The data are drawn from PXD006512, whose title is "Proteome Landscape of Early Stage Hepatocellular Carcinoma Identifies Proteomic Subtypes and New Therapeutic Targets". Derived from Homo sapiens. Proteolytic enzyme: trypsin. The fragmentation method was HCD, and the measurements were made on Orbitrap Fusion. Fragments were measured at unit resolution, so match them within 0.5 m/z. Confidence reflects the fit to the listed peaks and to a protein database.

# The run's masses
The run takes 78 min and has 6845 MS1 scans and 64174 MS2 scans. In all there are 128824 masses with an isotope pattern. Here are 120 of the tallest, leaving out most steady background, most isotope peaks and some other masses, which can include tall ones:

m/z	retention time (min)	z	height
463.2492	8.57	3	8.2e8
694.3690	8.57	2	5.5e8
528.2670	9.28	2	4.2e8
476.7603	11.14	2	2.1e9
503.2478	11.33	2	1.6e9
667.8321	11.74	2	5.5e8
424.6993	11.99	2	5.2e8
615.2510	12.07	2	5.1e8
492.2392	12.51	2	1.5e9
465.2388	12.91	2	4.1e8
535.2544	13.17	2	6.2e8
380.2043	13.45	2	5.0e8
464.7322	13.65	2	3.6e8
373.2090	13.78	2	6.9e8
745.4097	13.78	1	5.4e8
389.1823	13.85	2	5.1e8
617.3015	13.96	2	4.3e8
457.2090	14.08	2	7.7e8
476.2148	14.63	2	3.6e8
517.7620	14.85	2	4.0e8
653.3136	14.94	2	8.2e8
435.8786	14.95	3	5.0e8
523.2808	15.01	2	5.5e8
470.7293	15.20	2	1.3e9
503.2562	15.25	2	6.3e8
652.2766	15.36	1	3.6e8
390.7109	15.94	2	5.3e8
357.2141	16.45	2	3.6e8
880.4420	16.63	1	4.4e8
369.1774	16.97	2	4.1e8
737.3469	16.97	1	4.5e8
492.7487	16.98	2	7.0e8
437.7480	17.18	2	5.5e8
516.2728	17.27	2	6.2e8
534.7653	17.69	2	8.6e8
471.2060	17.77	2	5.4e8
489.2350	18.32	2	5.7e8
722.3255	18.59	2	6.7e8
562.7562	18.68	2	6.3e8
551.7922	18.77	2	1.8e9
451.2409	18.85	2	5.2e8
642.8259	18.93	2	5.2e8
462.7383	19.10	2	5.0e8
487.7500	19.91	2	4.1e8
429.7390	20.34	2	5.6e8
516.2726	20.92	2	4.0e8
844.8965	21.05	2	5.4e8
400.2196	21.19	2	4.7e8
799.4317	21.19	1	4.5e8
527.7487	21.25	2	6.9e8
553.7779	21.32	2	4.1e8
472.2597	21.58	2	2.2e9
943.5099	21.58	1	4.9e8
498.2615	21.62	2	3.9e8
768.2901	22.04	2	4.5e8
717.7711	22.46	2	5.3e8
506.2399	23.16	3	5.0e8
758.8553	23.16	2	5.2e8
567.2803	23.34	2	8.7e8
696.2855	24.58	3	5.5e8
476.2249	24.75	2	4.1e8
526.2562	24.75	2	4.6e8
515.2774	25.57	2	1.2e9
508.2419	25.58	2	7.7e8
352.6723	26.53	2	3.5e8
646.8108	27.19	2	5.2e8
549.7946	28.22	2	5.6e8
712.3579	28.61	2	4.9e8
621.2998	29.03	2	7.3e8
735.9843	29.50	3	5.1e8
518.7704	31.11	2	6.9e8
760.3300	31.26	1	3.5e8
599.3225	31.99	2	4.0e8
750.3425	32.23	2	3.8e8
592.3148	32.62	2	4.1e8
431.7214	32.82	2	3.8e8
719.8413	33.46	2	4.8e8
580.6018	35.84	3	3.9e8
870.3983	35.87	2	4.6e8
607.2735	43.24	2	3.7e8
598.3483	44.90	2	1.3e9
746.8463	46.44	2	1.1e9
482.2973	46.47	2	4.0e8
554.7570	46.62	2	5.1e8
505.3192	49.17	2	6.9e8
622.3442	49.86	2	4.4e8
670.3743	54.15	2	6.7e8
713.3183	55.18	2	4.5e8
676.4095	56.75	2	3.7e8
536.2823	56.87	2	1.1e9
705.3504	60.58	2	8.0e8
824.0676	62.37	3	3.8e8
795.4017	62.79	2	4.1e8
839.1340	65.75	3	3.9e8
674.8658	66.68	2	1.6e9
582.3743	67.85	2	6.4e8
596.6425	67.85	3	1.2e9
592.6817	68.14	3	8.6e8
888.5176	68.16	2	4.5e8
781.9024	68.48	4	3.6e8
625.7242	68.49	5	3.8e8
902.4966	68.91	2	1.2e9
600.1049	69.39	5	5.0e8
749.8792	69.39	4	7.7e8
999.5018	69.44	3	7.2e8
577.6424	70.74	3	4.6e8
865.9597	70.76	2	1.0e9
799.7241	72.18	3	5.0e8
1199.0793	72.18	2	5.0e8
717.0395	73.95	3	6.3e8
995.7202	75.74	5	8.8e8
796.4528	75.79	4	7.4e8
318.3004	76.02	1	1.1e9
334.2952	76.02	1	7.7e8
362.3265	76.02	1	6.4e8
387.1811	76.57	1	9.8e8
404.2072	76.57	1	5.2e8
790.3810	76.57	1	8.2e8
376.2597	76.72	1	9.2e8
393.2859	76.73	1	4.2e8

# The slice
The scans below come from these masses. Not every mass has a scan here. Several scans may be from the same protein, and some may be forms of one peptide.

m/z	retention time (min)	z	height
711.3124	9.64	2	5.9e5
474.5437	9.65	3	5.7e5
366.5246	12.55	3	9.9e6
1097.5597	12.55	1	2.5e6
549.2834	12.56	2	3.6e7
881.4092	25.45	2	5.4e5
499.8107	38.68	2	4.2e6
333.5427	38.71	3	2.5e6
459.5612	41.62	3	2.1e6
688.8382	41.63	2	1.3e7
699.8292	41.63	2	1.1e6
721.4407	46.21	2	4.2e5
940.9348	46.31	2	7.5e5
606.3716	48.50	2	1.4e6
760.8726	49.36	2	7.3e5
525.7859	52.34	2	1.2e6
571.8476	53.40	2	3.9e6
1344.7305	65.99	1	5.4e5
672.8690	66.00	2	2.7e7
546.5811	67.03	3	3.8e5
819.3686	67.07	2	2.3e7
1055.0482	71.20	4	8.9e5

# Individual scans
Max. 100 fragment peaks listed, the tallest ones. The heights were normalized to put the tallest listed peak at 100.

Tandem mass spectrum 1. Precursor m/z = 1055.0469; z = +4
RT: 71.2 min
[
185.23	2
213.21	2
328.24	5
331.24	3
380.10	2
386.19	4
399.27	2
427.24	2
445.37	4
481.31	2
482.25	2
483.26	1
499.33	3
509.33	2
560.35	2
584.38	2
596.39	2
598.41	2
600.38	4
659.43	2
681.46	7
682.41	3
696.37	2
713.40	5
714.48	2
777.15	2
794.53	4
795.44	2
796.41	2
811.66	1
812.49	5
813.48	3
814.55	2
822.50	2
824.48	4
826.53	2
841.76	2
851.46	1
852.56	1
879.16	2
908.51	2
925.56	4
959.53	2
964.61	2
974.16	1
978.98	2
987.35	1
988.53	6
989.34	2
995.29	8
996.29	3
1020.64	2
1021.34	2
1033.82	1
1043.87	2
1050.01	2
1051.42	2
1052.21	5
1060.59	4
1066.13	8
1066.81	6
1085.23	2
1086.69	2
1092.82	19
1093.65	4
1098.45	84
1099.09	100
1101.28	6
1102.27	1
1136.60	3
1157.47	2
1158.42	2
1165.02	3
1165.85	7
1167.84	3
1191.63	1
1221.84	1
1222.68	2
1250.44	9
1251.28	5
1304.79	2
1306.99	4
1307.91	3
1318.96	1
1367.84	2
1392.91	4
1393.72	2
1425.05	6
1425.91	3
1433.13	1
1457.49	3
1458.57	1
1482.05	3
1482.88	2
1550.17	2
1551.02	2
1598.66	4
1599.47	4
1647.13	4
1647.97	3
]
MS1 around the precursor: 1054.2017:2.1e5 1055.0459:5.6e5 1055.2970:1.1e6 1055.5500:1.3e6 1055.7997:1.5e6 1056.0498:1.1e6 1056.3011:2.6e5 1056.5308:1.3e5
Proposed peptides: {"IVDVN[+0.9840]GNVLPPGQEGDIGIQVLPNRPFGLFTHYVDNPSK": 0.60, "IVDVNGN[+0.9840]VLPPGQEGDIGIQVLPNRPFGLFTHYVDNPSK": 0.40}
Positional isomers that this scan does not fully resolve.
Protein: Acyl-coenzyme A synthetase ACSM3, mitochondrial (ACSM3, Q53FZ2)
Peaks accounted for, assuming the first:
331.24 → y3
445.37 → y4
560.35 → y5
1060.59 → y9
995.29 → y17(2+)
1101.28 → y19(2+)
1250.44 → y22(2+)
1306.99 → y23(2+)
1392.91 → y25(2+)
1457.49 → y26(2+)
1598.66 → y29(2+)
1066.13 → y29(3+)
1647.13 → y30(2+)
1098.45 → y30(3+)
328.24 → b3
713.40 → b7
812.49 → b8
925.56 → b9
696.37 → b7-NH3
794.53 → b8-H2O
908.51 → b9-NH3
185.23 → a2
714.48 → b7 iso1
813.48 → b8 iso1

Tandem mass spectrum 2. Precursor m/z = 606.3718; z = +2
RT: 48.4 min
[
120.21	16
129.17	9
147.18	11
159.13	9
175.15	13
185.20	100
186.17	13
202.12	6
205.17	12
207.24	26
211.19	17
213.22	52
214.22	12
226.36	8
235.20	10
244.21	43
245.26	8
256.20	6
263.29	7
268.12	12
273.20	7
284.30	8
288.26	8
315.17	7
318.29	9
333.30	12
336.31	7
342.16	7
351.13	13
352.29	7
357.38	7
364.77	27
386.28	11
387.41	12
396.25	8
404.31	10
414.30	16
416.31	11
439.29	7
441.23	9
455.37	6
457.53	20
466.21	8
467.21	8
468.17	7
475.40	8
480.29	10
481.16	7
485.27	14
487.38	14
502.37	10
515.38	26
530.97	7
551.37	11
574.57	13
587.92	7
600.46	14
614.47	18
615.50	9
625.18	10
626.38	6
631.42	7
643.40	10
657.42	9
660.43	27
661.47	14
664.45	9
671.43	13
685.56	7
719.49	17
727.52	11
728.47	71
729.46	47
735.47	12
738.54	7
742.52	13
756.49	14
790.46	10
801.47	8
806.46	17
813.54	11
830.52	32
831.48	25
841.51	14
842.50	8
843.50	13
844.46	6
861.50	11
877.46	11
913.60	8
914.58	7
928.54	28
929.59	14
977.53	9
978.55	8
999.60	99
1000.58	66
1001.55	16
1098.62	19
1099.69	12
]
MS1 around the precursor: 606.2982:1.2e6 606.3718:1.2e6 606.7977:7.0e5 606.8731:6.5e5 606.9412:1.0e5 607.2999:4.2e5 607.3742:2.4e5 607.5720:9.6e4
Proposed peptides: {"IVASNLVTGLPK": 0.99}
Protein: Oncoprotein-induced transcript 3 protein (OIT3, Q8WWZ8)
Peaks accounted for:
147.18 → y1
244.21 → y2
357.38 → y3
414.30 → y4
515.38 → y5
614.47 → y6
727.52 → y7
841.51 → y8
928.54 → y9
999.60 → y10
1098.62 → y11
213.22 → b2
284.30 → b3
485.27 → b5
129.17 → y1-H2O
396.25 → y4-H2O
467.21 → b5-H2O
185.20 → a2
256.20 → a3
615.50 → y6 iso1
842.50 → y8 iso1
929.59 → y9 iso1
1000.58 → y10 iso1
1099.69 → y11 iso1

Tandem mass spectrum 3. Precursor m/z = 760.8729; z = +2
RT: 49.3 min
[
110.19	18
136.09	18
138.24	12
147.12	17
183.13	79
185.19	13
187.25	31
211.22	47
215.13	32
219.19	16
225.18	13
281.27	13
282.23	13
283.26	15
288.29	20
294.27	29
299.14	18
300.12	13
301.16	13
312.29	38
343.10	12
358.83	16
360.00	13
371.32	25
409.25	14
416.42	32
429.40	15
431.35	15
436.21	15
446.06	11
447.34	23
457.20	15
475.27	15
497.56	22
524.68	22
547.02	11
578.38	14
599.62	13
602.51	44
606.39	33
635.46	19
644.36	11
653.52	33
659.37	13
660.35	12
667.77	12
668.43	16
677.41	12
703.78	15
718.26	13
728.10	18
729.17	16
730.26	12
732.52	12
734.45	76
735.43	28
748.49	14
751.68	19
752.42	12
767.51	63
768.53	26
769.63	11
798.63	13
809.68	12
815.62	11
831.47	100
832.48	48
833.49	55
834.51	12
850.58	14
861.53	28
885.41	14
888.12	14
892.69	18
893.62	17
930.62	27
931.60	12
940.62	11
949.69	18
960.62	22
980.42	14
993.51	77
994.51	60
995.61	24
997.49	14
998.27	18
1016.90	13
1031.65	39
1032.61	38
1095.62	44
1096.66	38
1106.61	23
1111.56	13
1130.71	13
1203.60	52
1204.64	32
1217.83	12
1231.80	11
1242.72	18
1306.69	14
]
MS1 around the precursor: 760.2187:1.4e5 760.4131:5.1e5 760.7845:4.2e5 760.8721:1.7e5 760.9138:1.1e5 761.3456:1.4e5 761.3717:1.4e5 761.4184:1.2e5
Proposed peptides: {"VSMPIC[+57.0215]VGATAMQR": 0.99}
Protein: 2-Hydroxyacid oxidase 1 (HAO1, Q9UJM8)
Peaks accounted for:
606.39 → y5
677.41 → y6
734.45 → y7
833.49 → y8
993.51 → y9
1106.61 → y10
1203.60 → y11
602.51 → y11(2+)
187.25 → b2
735.43 → y7 iso1
834.51 → y8 iso1
994.51 → y9 iso1
1204.64 → y11 iso1

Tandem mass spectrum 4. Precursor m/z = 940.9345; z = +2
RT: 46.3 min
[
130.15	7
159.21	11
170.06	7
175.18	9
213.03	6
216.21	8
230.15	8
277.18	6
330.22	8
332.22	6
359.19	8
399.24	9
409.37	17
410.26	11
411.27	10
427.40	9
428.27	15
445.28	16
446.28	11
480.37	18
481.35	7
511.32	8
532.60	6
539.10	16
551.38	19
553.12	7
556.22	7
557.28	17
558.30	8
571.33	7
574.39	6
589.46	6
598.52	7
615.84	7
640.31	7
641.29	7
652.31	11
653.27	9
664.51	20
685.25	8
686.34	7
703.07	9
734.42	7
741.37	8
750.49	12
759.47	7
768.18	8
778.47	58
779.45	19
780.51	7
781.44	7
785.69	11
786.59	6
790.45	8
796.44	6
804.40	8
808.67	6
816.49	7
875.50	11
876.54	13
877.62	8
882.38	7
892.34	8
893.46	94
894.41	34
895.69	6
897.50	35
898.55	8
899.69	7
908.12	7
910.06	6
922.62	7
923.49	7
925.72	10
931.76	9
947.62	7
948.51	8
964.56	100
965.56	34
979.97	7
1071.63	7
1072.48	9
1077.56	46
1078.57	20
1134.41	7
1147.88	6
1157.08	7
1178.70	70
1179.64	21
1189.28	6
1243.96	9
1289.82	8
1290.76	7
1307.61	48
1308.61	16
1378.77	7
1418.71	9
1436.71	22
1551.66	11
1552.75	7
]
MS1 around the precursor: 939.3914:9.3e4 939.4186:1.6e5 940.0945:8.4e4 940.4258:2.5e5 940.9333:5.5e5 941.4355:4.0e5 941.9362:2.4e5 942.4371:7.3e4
Proposed peptides: {"SGANDEETLADNIAAFSR": 0.99}
Protein: 2-Hydroxyacid oxidase 1 (HAO1, Q9UJM8)
Peaks accounted for:
175.18 → y1
409.37 → y3
480.37 → y4
551.38 → y5
664.51 → y6
778.47 → y7
893.46 → y8
964.56 → y9
1077.56 → y10
1178.70 → y11
1307.61 → y12
1436.71 → y13
1551.66 → y14
897.50 → y17(2+)
216.21 → b3
330.22 → b4
445.28 → b5
574.39 → b6
804.40 → b8
875.50 → y8-H2O
876.54 → y8-NH3
947.62 → y9-NH3
1289.82 → y12-H2O
1418.71 → y13-H2O
427.40 → b5-H2O
428.27 → b5-NH3
556.22 → b6-H2O
557.28 → b6-NH3
685.25 → b7-H2O
931.76 → p-H2O(2+)
481.35 → y4 iso1
558.30 → b6-NH3 iso1
779.45 → y7 iso1
877.62 → y8-NH3 iso1
894.41 → y8 iso1
965.56 → y9 iso1
1078.57 → y10 iso1
1179.64 → y11 iso1
1308.61 → y12 iso1
1552.75 → y14 iso1

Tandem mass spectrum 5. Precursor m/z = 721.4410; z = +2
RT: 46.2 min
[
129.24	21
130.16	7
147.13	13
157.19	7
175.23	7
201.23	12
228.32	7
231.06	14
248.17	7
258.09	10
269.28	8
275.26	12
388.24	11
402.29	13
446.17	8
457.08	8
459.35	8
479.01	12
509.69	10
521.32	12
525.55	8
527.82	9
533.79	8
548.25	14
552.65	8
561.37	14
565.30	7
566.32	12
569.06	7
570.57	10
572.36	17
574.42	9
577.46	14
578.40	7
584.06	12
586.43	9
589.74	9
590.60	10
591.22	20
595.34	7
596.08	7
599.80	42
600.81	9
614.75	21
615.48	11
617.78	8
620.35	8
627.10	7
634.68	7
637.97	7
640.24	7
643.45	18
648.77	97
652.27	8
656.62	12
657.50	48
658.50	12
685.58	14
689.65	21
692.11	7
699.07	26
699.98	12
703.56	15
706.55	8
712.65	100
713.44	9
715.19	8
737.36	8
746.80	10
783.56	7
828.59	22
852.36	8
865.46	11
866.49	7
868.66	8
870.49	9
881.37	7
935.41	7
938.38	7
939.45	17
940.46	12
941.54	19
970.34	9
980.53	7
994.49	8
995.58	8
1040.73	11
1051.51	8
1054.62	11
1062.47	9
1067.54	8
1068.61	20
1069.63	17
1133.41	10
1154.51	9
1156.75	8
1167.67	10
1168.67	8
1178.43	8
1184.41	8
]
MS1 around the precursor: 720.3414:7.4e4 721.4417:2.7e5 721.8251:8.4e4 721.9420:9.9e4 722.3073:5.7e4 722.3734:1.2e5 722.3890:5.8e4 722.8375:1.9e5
Proposed peptides: {"KGTDVLK[+57.0215]ALALGAK": 0.75}
Protein: 2-Hydroxyacid oxidase 1 (HAO1, Q9UJM8), if the peptide is right
Peaks accounted for:
147.13 → y1
275.26 → y3
388.24 → y4
459.35 → y5
572.36 → y6
643.45 → y7
828.59 → y8
941.54 → y9
1040.73 → y10
657.50 → y13(2+)
402.29 → b4
870.49 → b8
1054.62 → b10
1167.67 → b11
269.28 → b3-H2O
586.43 → a6
648.77 → b13(2+) or y13-H2O(2+)
712.65 → p-H2O(2+)
1168.67 → b11 iso1

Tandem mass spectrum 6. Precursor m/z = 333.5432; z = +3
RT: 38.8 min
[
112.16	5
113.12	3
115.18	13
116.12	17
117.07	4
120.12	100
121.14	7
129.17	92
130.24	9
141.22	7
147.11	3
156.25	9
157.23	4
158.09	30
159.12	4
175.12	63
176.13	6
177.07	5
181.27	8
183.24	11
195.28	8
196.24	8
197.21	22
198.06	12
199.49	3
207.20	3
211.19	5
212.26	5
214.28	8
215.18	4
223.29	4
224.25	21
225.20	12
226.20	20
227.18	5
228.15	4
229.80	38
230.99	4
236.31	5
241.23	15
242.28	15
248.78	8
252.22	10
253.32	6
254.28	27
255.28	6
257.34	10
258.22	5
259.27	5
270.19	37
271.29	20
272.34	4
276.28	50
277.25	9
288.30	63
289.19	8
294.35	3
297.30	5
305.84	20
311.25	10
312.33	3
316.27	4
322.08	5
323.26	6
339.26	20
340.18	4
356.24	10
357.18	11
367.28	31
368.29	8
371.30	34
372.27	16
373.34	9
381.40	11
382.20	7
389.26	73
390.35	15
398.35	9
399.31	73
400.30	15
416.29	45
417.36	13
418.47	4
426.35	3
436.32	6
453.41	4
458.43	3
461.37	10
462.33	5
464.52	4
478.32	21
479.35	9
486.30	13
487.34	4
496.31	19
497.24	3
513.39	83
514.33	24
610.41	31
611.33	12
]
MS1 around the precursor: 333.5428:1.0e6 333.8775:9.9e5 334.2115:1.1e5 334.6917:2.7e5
Proposed peptides: {"FKLPPQLR": 0.99}
Protein: 2-Hydroxyacid oxidase 1 (HAO1, Q9UJM8)
Peaks accounted for:
175.12 → y1
288.30 → y2
416.29 → y3
513.39 → y4
257.34 → y4(2+)
610.41 → y5
305.84 → y5(2+)
426.35 → y7(2+)
276.28 → b2
389.26 → b3
486.30 → b4
356.24 → b6(2+)
158.09 → y1-NH3
270.19 → y2-H2O
371.30 → b3-H2O
120.12 → imm. F
390.35 → b3 iso1
417.36 → y3 iso1
487.34 → b4 iso1
514.33 → y4 iso1
611.33 → y5 iso1

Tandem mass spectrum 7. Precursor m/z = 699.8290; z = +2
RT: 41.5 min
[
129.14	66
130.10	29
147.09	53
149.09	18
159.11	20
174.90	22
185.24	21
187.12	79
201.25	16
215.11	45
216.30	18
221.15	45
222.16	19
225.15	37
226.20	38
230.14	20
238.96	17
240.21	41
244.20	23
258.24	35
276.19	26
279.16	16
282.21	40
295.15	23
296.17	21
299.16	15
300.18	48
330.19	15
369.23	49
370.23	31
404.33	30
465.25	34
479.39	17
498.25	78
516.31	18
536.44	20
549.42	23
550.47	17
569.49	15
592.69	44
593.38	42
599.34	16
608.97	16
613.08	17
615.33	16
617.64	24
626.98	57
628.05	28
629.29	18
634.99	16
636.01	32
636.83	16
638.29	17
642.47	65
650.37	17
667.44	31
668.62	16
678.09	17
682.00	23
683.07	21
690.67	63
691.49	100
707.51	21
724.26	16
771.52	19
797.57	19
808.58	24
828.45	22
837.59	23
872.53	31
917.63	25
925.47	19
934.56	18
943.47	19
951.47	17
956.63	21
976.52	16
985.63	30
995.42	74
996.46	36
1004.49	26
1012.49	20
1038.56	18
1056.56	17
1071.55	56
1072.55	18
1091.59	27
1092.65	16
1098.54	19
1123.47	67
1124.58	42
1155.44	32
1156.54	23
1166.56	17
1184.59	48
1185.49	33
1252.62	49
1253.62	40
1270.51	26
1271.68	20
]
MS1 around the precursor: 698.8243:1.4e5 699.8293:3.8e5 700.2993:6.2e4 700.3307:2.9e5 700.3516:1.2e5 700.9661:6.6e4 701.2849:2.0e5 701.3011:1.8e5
Proposed peptides: {"DVLDQWTDKEK plus a sodium ion in place of a proton (+21.982 Da), site not determined": 0.90}
Protein: Acyl-coenzyme A synthetase ACSM3, mitochondrial (ACSM3, Q53FZ2)
Peaks accounted for:
147.09 → y1
276.19 → y2
404.33 → y3
934.56 → y7
1071.55 → y8
536.44 → y8(2+)
1184.59 → y9
642.47 → y10(2+)
215.11 → b2
465.25 → b4
995.42 → b8
1123.47 → b9
1252.62 → b10
626.98 → b10(2+)
129.14 → y1-H2O
1166.56 → y9-H2O
187.12 → a2
300.18 → a3
690.67 → p-H2O(2+)
159.11 → imm. W
996.46 → b8 iso1
1072.55 → y8 iso1
1124.58 → b9 iso1
1185.49 → y9 iso1
1253.62 → b10 iso1

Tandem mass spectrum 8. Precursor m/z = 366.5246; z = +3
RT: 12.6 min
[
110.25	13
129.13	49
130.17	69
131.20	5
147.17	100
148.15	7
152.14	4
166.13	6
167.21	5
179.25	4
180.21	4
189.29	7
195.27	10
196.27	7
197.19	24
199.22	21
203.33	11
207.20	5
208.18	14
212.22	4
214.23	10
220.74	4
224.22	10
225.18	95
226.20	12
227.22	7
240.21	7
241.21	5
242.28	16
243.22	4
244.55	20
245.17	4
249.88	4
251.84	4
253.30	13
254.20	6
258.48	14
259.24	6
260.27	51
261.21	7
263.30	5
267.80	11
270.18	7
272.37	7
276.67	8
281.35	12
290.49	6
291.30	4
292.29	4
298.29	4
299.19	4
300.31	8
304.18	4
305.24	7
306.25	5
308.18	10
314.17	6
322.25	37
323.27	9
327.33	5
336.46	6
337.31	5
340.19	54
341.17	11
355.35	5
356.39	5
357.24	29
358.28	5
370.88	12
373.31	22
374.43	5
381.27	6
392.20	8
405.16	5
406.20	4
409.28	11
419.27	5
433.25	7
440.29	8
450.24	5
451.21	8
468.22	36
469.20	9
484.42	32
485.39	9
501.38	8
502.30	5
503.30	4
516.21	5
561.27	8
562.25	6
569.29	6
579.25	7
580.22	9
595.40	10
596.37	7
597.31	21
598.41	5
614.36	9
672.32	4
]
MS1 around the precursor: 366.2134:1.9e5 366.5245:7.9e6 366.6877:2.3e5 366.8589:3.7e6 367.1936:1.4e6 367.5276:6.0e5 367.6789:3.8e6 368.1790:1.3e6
Proposed peptides: {"SHDQEQLIK": 0.99}
Protein: Acyl-coenzyme A synthetase ACSM3, mitochondrial (ACSM3, Q53FZ2)
Peaks accounted for:
147.17 → y1
260.27 → y2
373.31 → y3
501.38 → y4
225.18 → b2
340.19 → b3
468.22 → b4
597.31 → b5
129.13 → y1-H2O
130.17 → y1-NH3
242.28 → y2-H2O
322.25 → b3-H2O
197.19 → a2
110.25 → imm. H
374.43 → y3 iso1
469.20 → b4 iso1
598.41 → b5 iso1

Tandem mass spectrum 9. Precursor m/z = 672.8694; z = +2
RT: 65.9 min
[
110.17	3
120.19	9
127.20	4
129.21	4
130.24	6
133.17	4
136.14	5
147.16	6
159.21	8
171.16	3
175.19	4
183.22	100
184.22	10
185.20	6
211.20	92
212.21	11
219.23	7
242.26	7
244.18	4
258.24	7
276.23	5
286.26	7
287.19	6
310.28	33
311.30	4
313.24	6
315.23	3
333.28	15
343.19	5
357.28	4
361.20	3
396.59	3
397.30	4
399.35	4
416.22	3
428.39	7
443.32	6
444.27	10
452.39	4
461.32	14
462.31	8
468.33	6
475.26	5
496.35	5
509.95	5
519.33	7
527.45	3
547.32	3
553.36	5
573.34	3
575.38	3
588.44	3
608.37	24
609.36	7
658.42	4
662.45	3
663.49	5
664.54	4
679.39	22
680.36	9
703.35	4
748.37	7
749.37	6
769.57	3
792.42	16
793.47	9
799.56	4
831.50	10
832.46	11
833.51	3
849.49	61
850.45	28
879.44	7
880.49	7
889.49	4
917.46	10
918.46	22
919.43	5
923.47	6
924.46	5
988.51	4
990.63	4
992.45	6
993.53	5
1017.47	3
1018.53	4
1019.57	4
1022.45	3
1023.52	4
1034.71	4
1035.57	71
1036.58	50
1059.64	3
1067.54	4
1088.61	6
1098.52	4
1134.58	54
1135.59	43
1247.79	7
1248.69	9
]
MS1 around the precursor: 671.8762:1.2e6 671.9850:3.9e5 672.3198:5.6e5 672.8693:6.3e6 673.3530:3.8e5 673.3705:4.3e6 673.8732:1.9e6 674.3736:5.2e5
Proposed peptides: {"PIVWGLAFQGEK": 0.99}
Protein: 2-Hydroxyacid oxidase 1 (HAO1, Q9UJM8)
Peaks accounted for:
147.16 → y1
276.23 → y2
333.28 → y3
461.32 → y4
608.37 → y5
679.39 → y6
792.42 → y7
849.49 → y8
1035.57 → y9
1134.58 → y10
1247.79 → y11
211.20 → b2
310.28 → b3
496.35 → b4
553.36 → b5
129.21 → y1-H2O
258.24 → y2-H2O
315.23 → y3-H2O
443.32 → y4-H2O
444.27 → y4-NH3
662.45 → y6-NH3
831.50 → y8-H2O
832.46 → y8-NH3
1017.47 → y9-H2O
1018.53 → y9-NH3
183.22 → a2
468.33 → a4
120.19 → imm. F
159.21 → imm. W
609.36 → y5 iso1
680.36 → y6 iso1
793.47 → y7 iso1
833.51 → y8-NH3 iso1
850.45 → y8 iso1
1019.57 → y9-NH3 iso1
1036.58 → y9 iso1
1135.59 → y10 iso1

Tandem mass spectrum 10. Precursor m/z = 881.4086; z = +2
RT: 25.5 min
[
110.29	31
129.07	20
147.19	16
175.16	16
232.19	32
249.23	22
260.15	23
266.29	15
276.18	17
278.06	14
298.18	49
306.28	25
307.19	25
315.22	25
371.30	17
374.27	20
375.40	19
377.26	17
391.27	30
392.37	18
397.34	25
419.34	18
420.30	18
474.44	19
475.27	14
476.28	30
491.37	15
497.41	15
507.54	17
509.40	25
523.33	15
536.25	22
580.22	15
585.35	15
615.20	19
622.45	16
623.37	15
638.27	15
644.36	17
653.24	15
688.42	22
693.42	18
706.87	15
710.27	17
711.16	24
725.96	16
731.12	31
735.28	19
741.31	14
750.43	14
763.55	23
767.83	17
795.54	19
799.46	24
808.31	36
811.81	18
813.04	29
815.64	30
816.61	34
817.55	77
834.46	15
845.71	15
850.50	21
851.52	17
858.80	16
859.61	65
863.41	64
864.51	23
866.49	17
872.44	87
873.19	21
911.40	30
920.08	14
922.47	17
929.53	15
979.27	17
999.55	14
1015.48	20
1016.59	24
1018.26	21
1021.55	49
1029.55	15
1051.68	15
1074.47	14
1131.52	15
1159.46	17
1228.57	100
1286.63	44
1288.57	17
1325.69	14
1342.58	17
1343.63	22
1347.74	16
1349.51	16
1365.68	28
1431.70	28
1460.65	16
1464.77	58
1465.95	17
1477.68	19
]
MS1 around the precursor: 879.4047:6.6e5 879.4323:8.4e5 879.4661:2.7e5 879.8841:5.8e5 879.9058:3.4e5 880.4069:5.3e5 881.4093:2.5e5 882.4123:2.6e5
Proposed peptides: unidentified

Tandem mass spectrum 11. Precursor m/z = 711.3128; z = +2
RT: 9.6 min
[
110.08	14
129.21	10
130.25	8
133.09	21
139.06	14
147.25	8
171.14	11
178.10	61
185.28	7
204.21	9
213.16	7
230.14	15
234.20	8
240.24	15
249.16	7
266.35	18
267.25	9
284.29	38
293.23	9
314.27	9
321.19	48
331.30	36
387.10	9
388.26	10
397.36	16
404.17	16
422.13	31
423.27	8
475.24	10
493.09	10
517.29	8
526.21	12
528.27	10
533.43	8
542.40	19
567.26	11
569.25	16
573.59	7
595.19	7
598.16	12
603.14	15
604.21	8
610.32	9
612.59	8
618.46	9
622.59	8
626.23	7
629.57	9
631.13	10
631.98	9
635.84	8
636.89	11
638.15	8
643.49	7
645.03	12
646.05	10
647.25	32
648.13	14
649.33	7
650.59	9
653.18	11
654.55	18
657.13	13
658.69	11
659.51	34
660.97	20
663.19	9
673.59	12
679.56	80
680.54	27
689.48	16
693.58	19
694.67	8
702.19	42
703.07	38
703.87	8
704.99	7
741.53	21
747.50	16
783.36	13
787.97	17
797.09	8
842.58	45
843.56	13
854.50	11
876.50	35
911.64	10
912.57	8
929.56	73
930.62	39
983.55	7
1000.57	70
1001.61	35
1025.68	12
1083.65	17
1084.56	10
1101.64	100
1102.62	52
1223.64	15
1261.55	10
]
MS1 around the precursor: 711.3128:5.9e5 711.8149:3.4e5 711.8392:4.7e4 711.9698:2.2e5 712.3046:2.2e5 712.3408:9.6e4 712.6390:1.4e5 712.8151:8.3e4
Proposed peptides: {"C[+57.0215]C[+57.0215]TASTSQELHK": 0.99}
Protein: Folate receptor beta (FOLR2, P14207) (or a close relative)
Peaks accounted for:
147.25 → y1
284.29 → y2
397.36 → y3
654.55 → y5
741.53 → y6
842.58 → y7
929.56 → y8
1000.57 → y9
1101.64 → y10
1261.55 → y11
321.19 → b2
422.13 → b3
129.21 → y1-H2O
266.35 → y2-H2O
983.55 → y9-NH3
1083.65 → y10-H2O
404.17 → b3-H2O
475.24 → b4-H2O
133.09 → a1
293.23 → a2
702.19 → p-H2O(2+)
110.08 → imm. H
423.27 → b3 iso1
843.56 → y7 iso1
930.62 → y8 iso1
1001.61 → y9 iso1
1084.56 → y10-H2O iso1
1102.62 → y10 iso1

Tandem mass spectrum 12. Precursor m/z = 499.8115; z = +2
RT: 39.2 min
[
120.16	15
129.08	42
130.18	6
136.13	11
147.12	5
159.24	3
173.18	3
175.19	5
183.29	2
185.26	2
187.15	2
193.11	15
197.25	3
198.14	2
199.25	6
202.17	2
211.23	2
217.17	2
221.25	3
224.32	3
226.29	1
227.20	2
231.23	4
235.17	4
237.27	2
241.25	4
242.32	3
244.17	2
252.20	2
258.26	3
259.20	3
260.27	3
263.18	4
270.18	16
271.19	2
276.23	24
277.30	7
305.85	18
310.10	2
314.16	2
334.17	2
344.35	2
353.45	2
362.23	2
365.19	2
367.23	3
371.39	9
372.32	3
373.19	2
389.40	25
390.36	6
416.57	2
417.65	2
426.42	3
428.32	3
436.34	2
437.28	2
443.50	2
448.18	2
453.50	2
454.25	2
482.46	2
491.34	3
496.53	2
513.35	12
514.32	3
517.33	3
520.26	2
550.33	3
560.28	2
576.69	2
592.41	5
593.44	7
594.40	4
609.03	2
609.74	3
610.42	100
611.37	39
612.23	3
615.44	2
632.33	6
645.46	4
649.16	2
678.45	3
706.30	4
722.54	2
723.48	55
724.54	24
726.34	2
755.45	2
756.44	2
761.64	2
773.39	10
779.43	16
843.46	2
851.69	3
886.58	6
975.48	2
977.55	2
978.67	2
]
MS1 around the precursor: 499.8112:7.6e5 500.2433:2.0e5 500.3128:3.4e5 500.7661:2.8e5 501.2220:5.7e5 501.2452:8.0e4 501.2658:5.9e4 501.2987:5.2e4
The same neutral mass as scan 6, at another charge and at about the same time. Shared peaks include that scan's b2, b3, y1, y4, y5 and y5(2+).
Proposed peptides: {"FKLPPQLR": 0.99}
Protein: 2-Hydroxyacid oxidase 1 (HAO1, Q9UJM8)
Peaks accounted for:
175.19 → y1
513.35 → y4
610.42 → y5
305.85 → y5(2+)
723.48 → y6
851.69 → y7
276.23 → b2
389.40 → b3
270.18 → y2-H2O
592.41 → y5-H2O
593.44 → y5-NH3
258.26 → b2-H2O
371.39 → b3-H2O
390.36 → b3 iso1
514.32 → y4 iso1
594.40 → y5-NH3 iso1
611.37 → y5 iso1
724.54 → y6 iso1

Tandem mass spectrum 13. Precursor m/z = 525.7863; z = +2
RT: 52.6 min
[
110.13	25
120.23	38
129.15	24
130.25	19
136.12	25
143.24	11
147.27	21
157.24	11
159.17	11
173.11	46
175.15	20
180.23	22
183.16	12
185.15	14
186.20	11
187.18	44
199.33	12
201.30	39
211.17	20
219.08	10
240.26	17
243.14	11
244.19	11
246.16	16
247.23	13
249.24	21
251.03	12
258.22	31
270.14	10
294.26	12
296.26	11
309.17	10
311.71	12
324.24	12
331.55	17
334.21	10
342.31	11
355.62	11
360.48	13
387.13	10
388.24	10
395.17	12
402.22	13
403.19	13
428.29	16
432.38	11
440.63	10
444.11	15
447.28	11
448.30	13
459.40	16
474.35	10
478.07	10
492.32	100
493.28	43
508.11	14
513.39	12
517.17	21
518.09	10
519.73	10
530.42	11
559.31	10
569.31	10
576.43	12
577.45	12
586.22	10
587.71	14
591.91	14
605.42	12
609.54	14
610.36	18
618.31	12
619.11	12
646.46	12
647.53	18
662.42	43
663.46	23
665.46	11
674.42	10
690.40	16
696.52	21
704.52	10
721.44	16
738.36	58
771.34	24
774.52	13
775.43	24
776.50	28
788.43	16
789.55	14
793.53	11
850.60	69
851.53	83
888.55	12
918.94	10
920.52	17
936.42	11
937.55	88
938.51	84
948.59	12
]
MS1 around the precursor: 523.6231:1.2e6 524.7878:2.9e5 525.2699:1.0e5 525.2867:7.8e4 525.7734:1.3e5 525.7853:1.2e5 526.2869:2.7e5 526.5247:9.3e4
Proposed peptides: {"LSGMGLPTFK": 0.99}
Protein: Alkyldihydroxyacetonephosphate synthase, peroxisomal (AGPS, O00116)
Peaks accounted for:
147.27 → y1
294.26 → y2
492.32 → y4
605.42 → y5
662.42 → y6
793.53 → y7
850.60 → y8
937.55 → y9
201.30 → b2
258.22 → b3
559.31 → b6
129.15 → y1-H2O
474.35 → y4-H2O
776.50 → y7-NH3
920.52 → y9-NH3
183.16 → b2-H2O
240.26 → b3-H2O
428.29 → b5-H2O
173.11 → a2
120.23 → imm. F
493.28 → y4 iso1
663.46 → y6 iso1

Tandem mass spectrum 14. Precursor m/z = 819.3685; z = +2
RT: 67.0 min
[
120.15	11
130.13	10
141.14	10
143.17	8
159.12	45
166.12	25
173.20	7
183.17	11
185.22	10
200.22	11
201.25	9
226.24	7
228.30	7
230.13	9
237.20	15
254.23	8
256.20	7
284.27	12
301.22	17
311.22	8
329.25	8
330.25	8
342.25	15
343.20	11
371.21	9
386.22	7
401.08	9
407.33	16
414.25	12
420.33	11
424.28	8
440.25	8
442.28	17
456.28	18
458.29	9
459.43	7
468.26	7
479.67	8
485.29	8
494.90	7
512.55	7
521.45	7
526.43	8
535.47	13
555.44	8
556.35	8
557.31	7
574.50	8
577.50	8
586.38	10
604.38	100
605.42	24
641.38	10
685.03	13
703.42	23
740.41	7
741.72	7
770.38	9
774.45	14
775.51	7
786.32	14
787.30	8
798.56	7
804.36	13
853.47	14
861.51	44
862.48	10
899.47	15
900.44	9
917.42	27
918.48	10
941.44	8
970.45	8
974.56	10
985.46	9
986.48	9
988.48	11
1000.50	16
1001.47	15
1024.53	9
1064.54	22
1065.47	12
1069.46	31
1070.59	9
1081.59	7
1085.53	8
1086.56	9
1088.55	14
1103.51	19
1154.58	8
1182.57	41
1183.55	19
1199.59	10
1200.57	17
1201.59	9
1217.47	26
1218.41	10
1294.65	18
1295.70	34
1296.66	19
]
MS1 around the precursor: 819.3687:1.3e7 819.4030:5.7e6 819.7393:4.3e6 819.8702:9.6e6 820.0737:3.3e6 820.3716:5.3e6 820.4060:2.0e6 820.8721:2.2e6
Against scan 4, the neutral mass is about 243.13 Da lighter. Shared peaks include scan 4's b4 and b8. Moved by the same mass: scan 4's y3 to 166.12 (y1 here), y4 to 237.20 (y2 here), y12 to 1064.54 (y10 here).
Proposed peptides: {"SGANDEETLADNIAAF": 0.99}
Protein: 2-Hydroxyacid oxidase 1 (HAO1, Q9UJM8)
Peaks accounted for:
166.12 → y1
237.20 → y2
1064.54 → y10
330.25 → b4
804.36 → b8
917.42 → b9
988.48 → b10
1103.51 → b11
1217.47 → b12
786.32 → b8-H2O
899.47 → b9-H2O
970.45 → b10-H2O
1085.53 → b11-H2O
1199.59 → b12-H2O
1200.57 → b12-NH3
703.42 → y7-H2O or b7
120.15 → imm. F
1065.47 → y10 iso1
1201.59 → b12-NH3 iso1
1218.41 → b12 iso1

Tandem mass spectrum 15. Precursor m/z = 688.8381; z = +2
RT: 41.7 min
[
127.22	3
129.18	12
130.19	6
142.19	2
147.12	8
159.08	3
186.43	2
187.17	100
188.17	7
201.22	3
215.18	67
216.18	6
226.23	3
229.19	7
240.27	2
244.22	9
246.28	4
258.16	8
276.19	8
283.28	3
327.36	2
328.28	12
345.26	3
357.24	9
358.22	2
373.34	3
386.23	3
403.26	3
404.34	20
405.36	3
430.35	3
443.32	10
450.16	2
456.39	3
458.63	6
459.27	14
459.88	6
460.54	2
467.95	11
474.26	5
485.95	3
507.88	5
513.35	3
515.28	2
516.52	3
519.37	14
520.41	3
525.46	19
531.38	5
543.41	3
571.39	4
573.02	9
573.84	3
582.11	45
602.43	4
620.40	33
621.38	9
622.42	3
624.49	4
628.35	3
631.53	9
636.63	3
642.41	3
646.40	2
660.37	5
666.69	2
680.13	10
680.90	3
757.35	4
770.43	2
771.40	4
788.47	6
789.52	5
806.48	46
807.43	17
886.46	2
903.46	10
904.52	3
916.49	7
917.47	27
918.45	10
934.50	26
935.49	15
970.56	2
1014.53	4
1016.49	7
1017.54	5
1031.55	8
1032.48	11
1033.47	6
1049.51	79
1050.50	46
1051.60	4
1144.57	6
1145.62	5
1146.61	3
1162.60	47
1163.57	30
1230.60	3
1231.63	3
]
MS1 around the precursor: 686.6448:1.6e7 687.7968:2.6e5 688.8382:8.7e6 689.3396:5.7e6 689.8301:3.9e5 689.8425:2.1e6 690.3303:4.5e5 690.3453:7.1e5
Compared with scan 7, the neutral mass is about 21.98 Da lighter. The peaks in common include that scan's b2, y1, y2, y3 and y7. Moved by the same mass, divided by the ion's charge: scan 7's b4 to 443.32, b10 to 1230.60, y8 to 1049.51, y8(2+) to 525.46, y9 to 1162.60.
Proposed peptides: {"DVLDQWTDKEK": 0.99}
Protein: Acyl-coenzyme A synthetase ACSM3, mitochondrial (ACSM3, Q53FZ2)
Peaks accounted for:
147.12 → y1
276.19 → y2
404.34 → y3
519.37 → y4
620.40 → y5
806.48 → y6
934.50 → y7
467.95 → y7(2+)
1049.51 → y8
525.46 → y8(2+)
1162.60 → y9
582.11 → y9(2+)
631.53 → y10(2+)
215.18 → b2
328.28 → b3
443.32 → b4
571.39 → b5
757.35 → b6
1230.60 → b10
129.18 → y1-H2O
602.43 → y5-H2O
788.47 → y6-H2O
916.49 → y7-H2O
917.47 → y7-NH3
1031.55 → y8-H2O
1032.48 → y8-NH3
1144.57 → y9-H2O
573.02 → y9-H2O(2+)
187.17 → a2
680.13 → p-H2O(2+)
159.08 → imm. W
405.36 → y3 iso1
520.41 → y4 iso1
621.38 → y5 iso1
807.43 → y6 iso1
918.45 → y7-NH3 iso1
935.49 → y7 iso1
1033.47 → y8-NH3 iso1
1050.50 → y8 iso1
1163.57 → y9 iso1

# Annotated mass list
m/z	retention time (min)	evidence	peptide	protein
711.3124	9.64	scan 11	C[+57.0215]C[+57.0215]TASTSQELHK	FOLR2 (or a close relative)
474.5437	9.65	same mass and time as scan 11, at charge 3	C[+57.0215]C[+57.0215]TASTSQELHK	FOLR2 (or a close relative)
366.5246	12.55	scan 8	SHDQEQLIK	ACSM3
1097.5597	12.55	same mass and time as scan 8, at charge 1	SHDQEQLIK	ACSM3
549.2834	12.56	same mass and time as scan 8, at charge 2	SHDQEQLIK	ACSM3
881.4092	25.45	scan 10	unassigned	-
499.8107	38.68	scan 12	FKLPPQLR	HAO1
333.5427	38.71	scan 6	FKLPPQLR	HAO1
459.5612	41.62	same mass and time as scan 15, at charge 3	DVLDQWTDKEK	ACSM3
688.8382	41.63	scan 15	DVLDQWTDKEK	ACSM3
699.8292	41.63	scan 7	DVLDQWTDKEK plus a sodium ion in place of a proton (+21.982 Da), site not determined	ACSM3
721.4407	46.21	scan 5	KGTDVLK[+57.0215]ALALGAK (uncertain)	HAO1, if the peptide is right
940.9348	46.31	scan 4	SGANDEETLADNIAAFSR	HAO1
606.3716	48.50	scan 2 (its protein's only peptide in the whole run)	IVASNLVTGLPK	OIT3 (rests on one peptide)
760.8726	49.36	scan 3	VSMPIC[+57.0215]VGATAMQR	HAO1
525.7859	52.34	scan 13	LSGMGLPTFK	AGPS
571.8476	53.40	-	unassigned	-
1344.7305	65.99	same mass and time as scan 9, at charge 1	PIVWGLAFQGEK	HAO1
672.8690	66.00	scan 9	PIVWGLAFQGEK	HAO1
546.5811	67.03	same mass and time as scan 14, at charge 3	SGANDEETLADNIAAF	HAO1
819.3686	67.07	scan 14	SGANDEETLADNIAAF	HAO1
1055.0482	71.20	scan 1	IVDVN[+0.9840]GNVLPPGQEGDIGIQVLPNRPFGLFTHYVDNPSK (site uncertain)	ACSM3

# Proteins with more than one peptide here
- Scans 1, 7, 8 and 15: 3 peptides of Acyl-coenzyme A synthetase ACSM3, mitochondrial (ACSM3, Q53FZ2). These scans cover residues 63-73, 409-447 and 532-540 of its 586 residues.
- Scans 3, 4, 6, 9, 12 and 14: 5 peptides of 2-Hydroxyacid oxidase 1 (HAO1, Q9UJM8). These scans cover residues 29-46, 71-84, 175-182 and 316-327 of its 370 residues. Scan 5 may belong here too.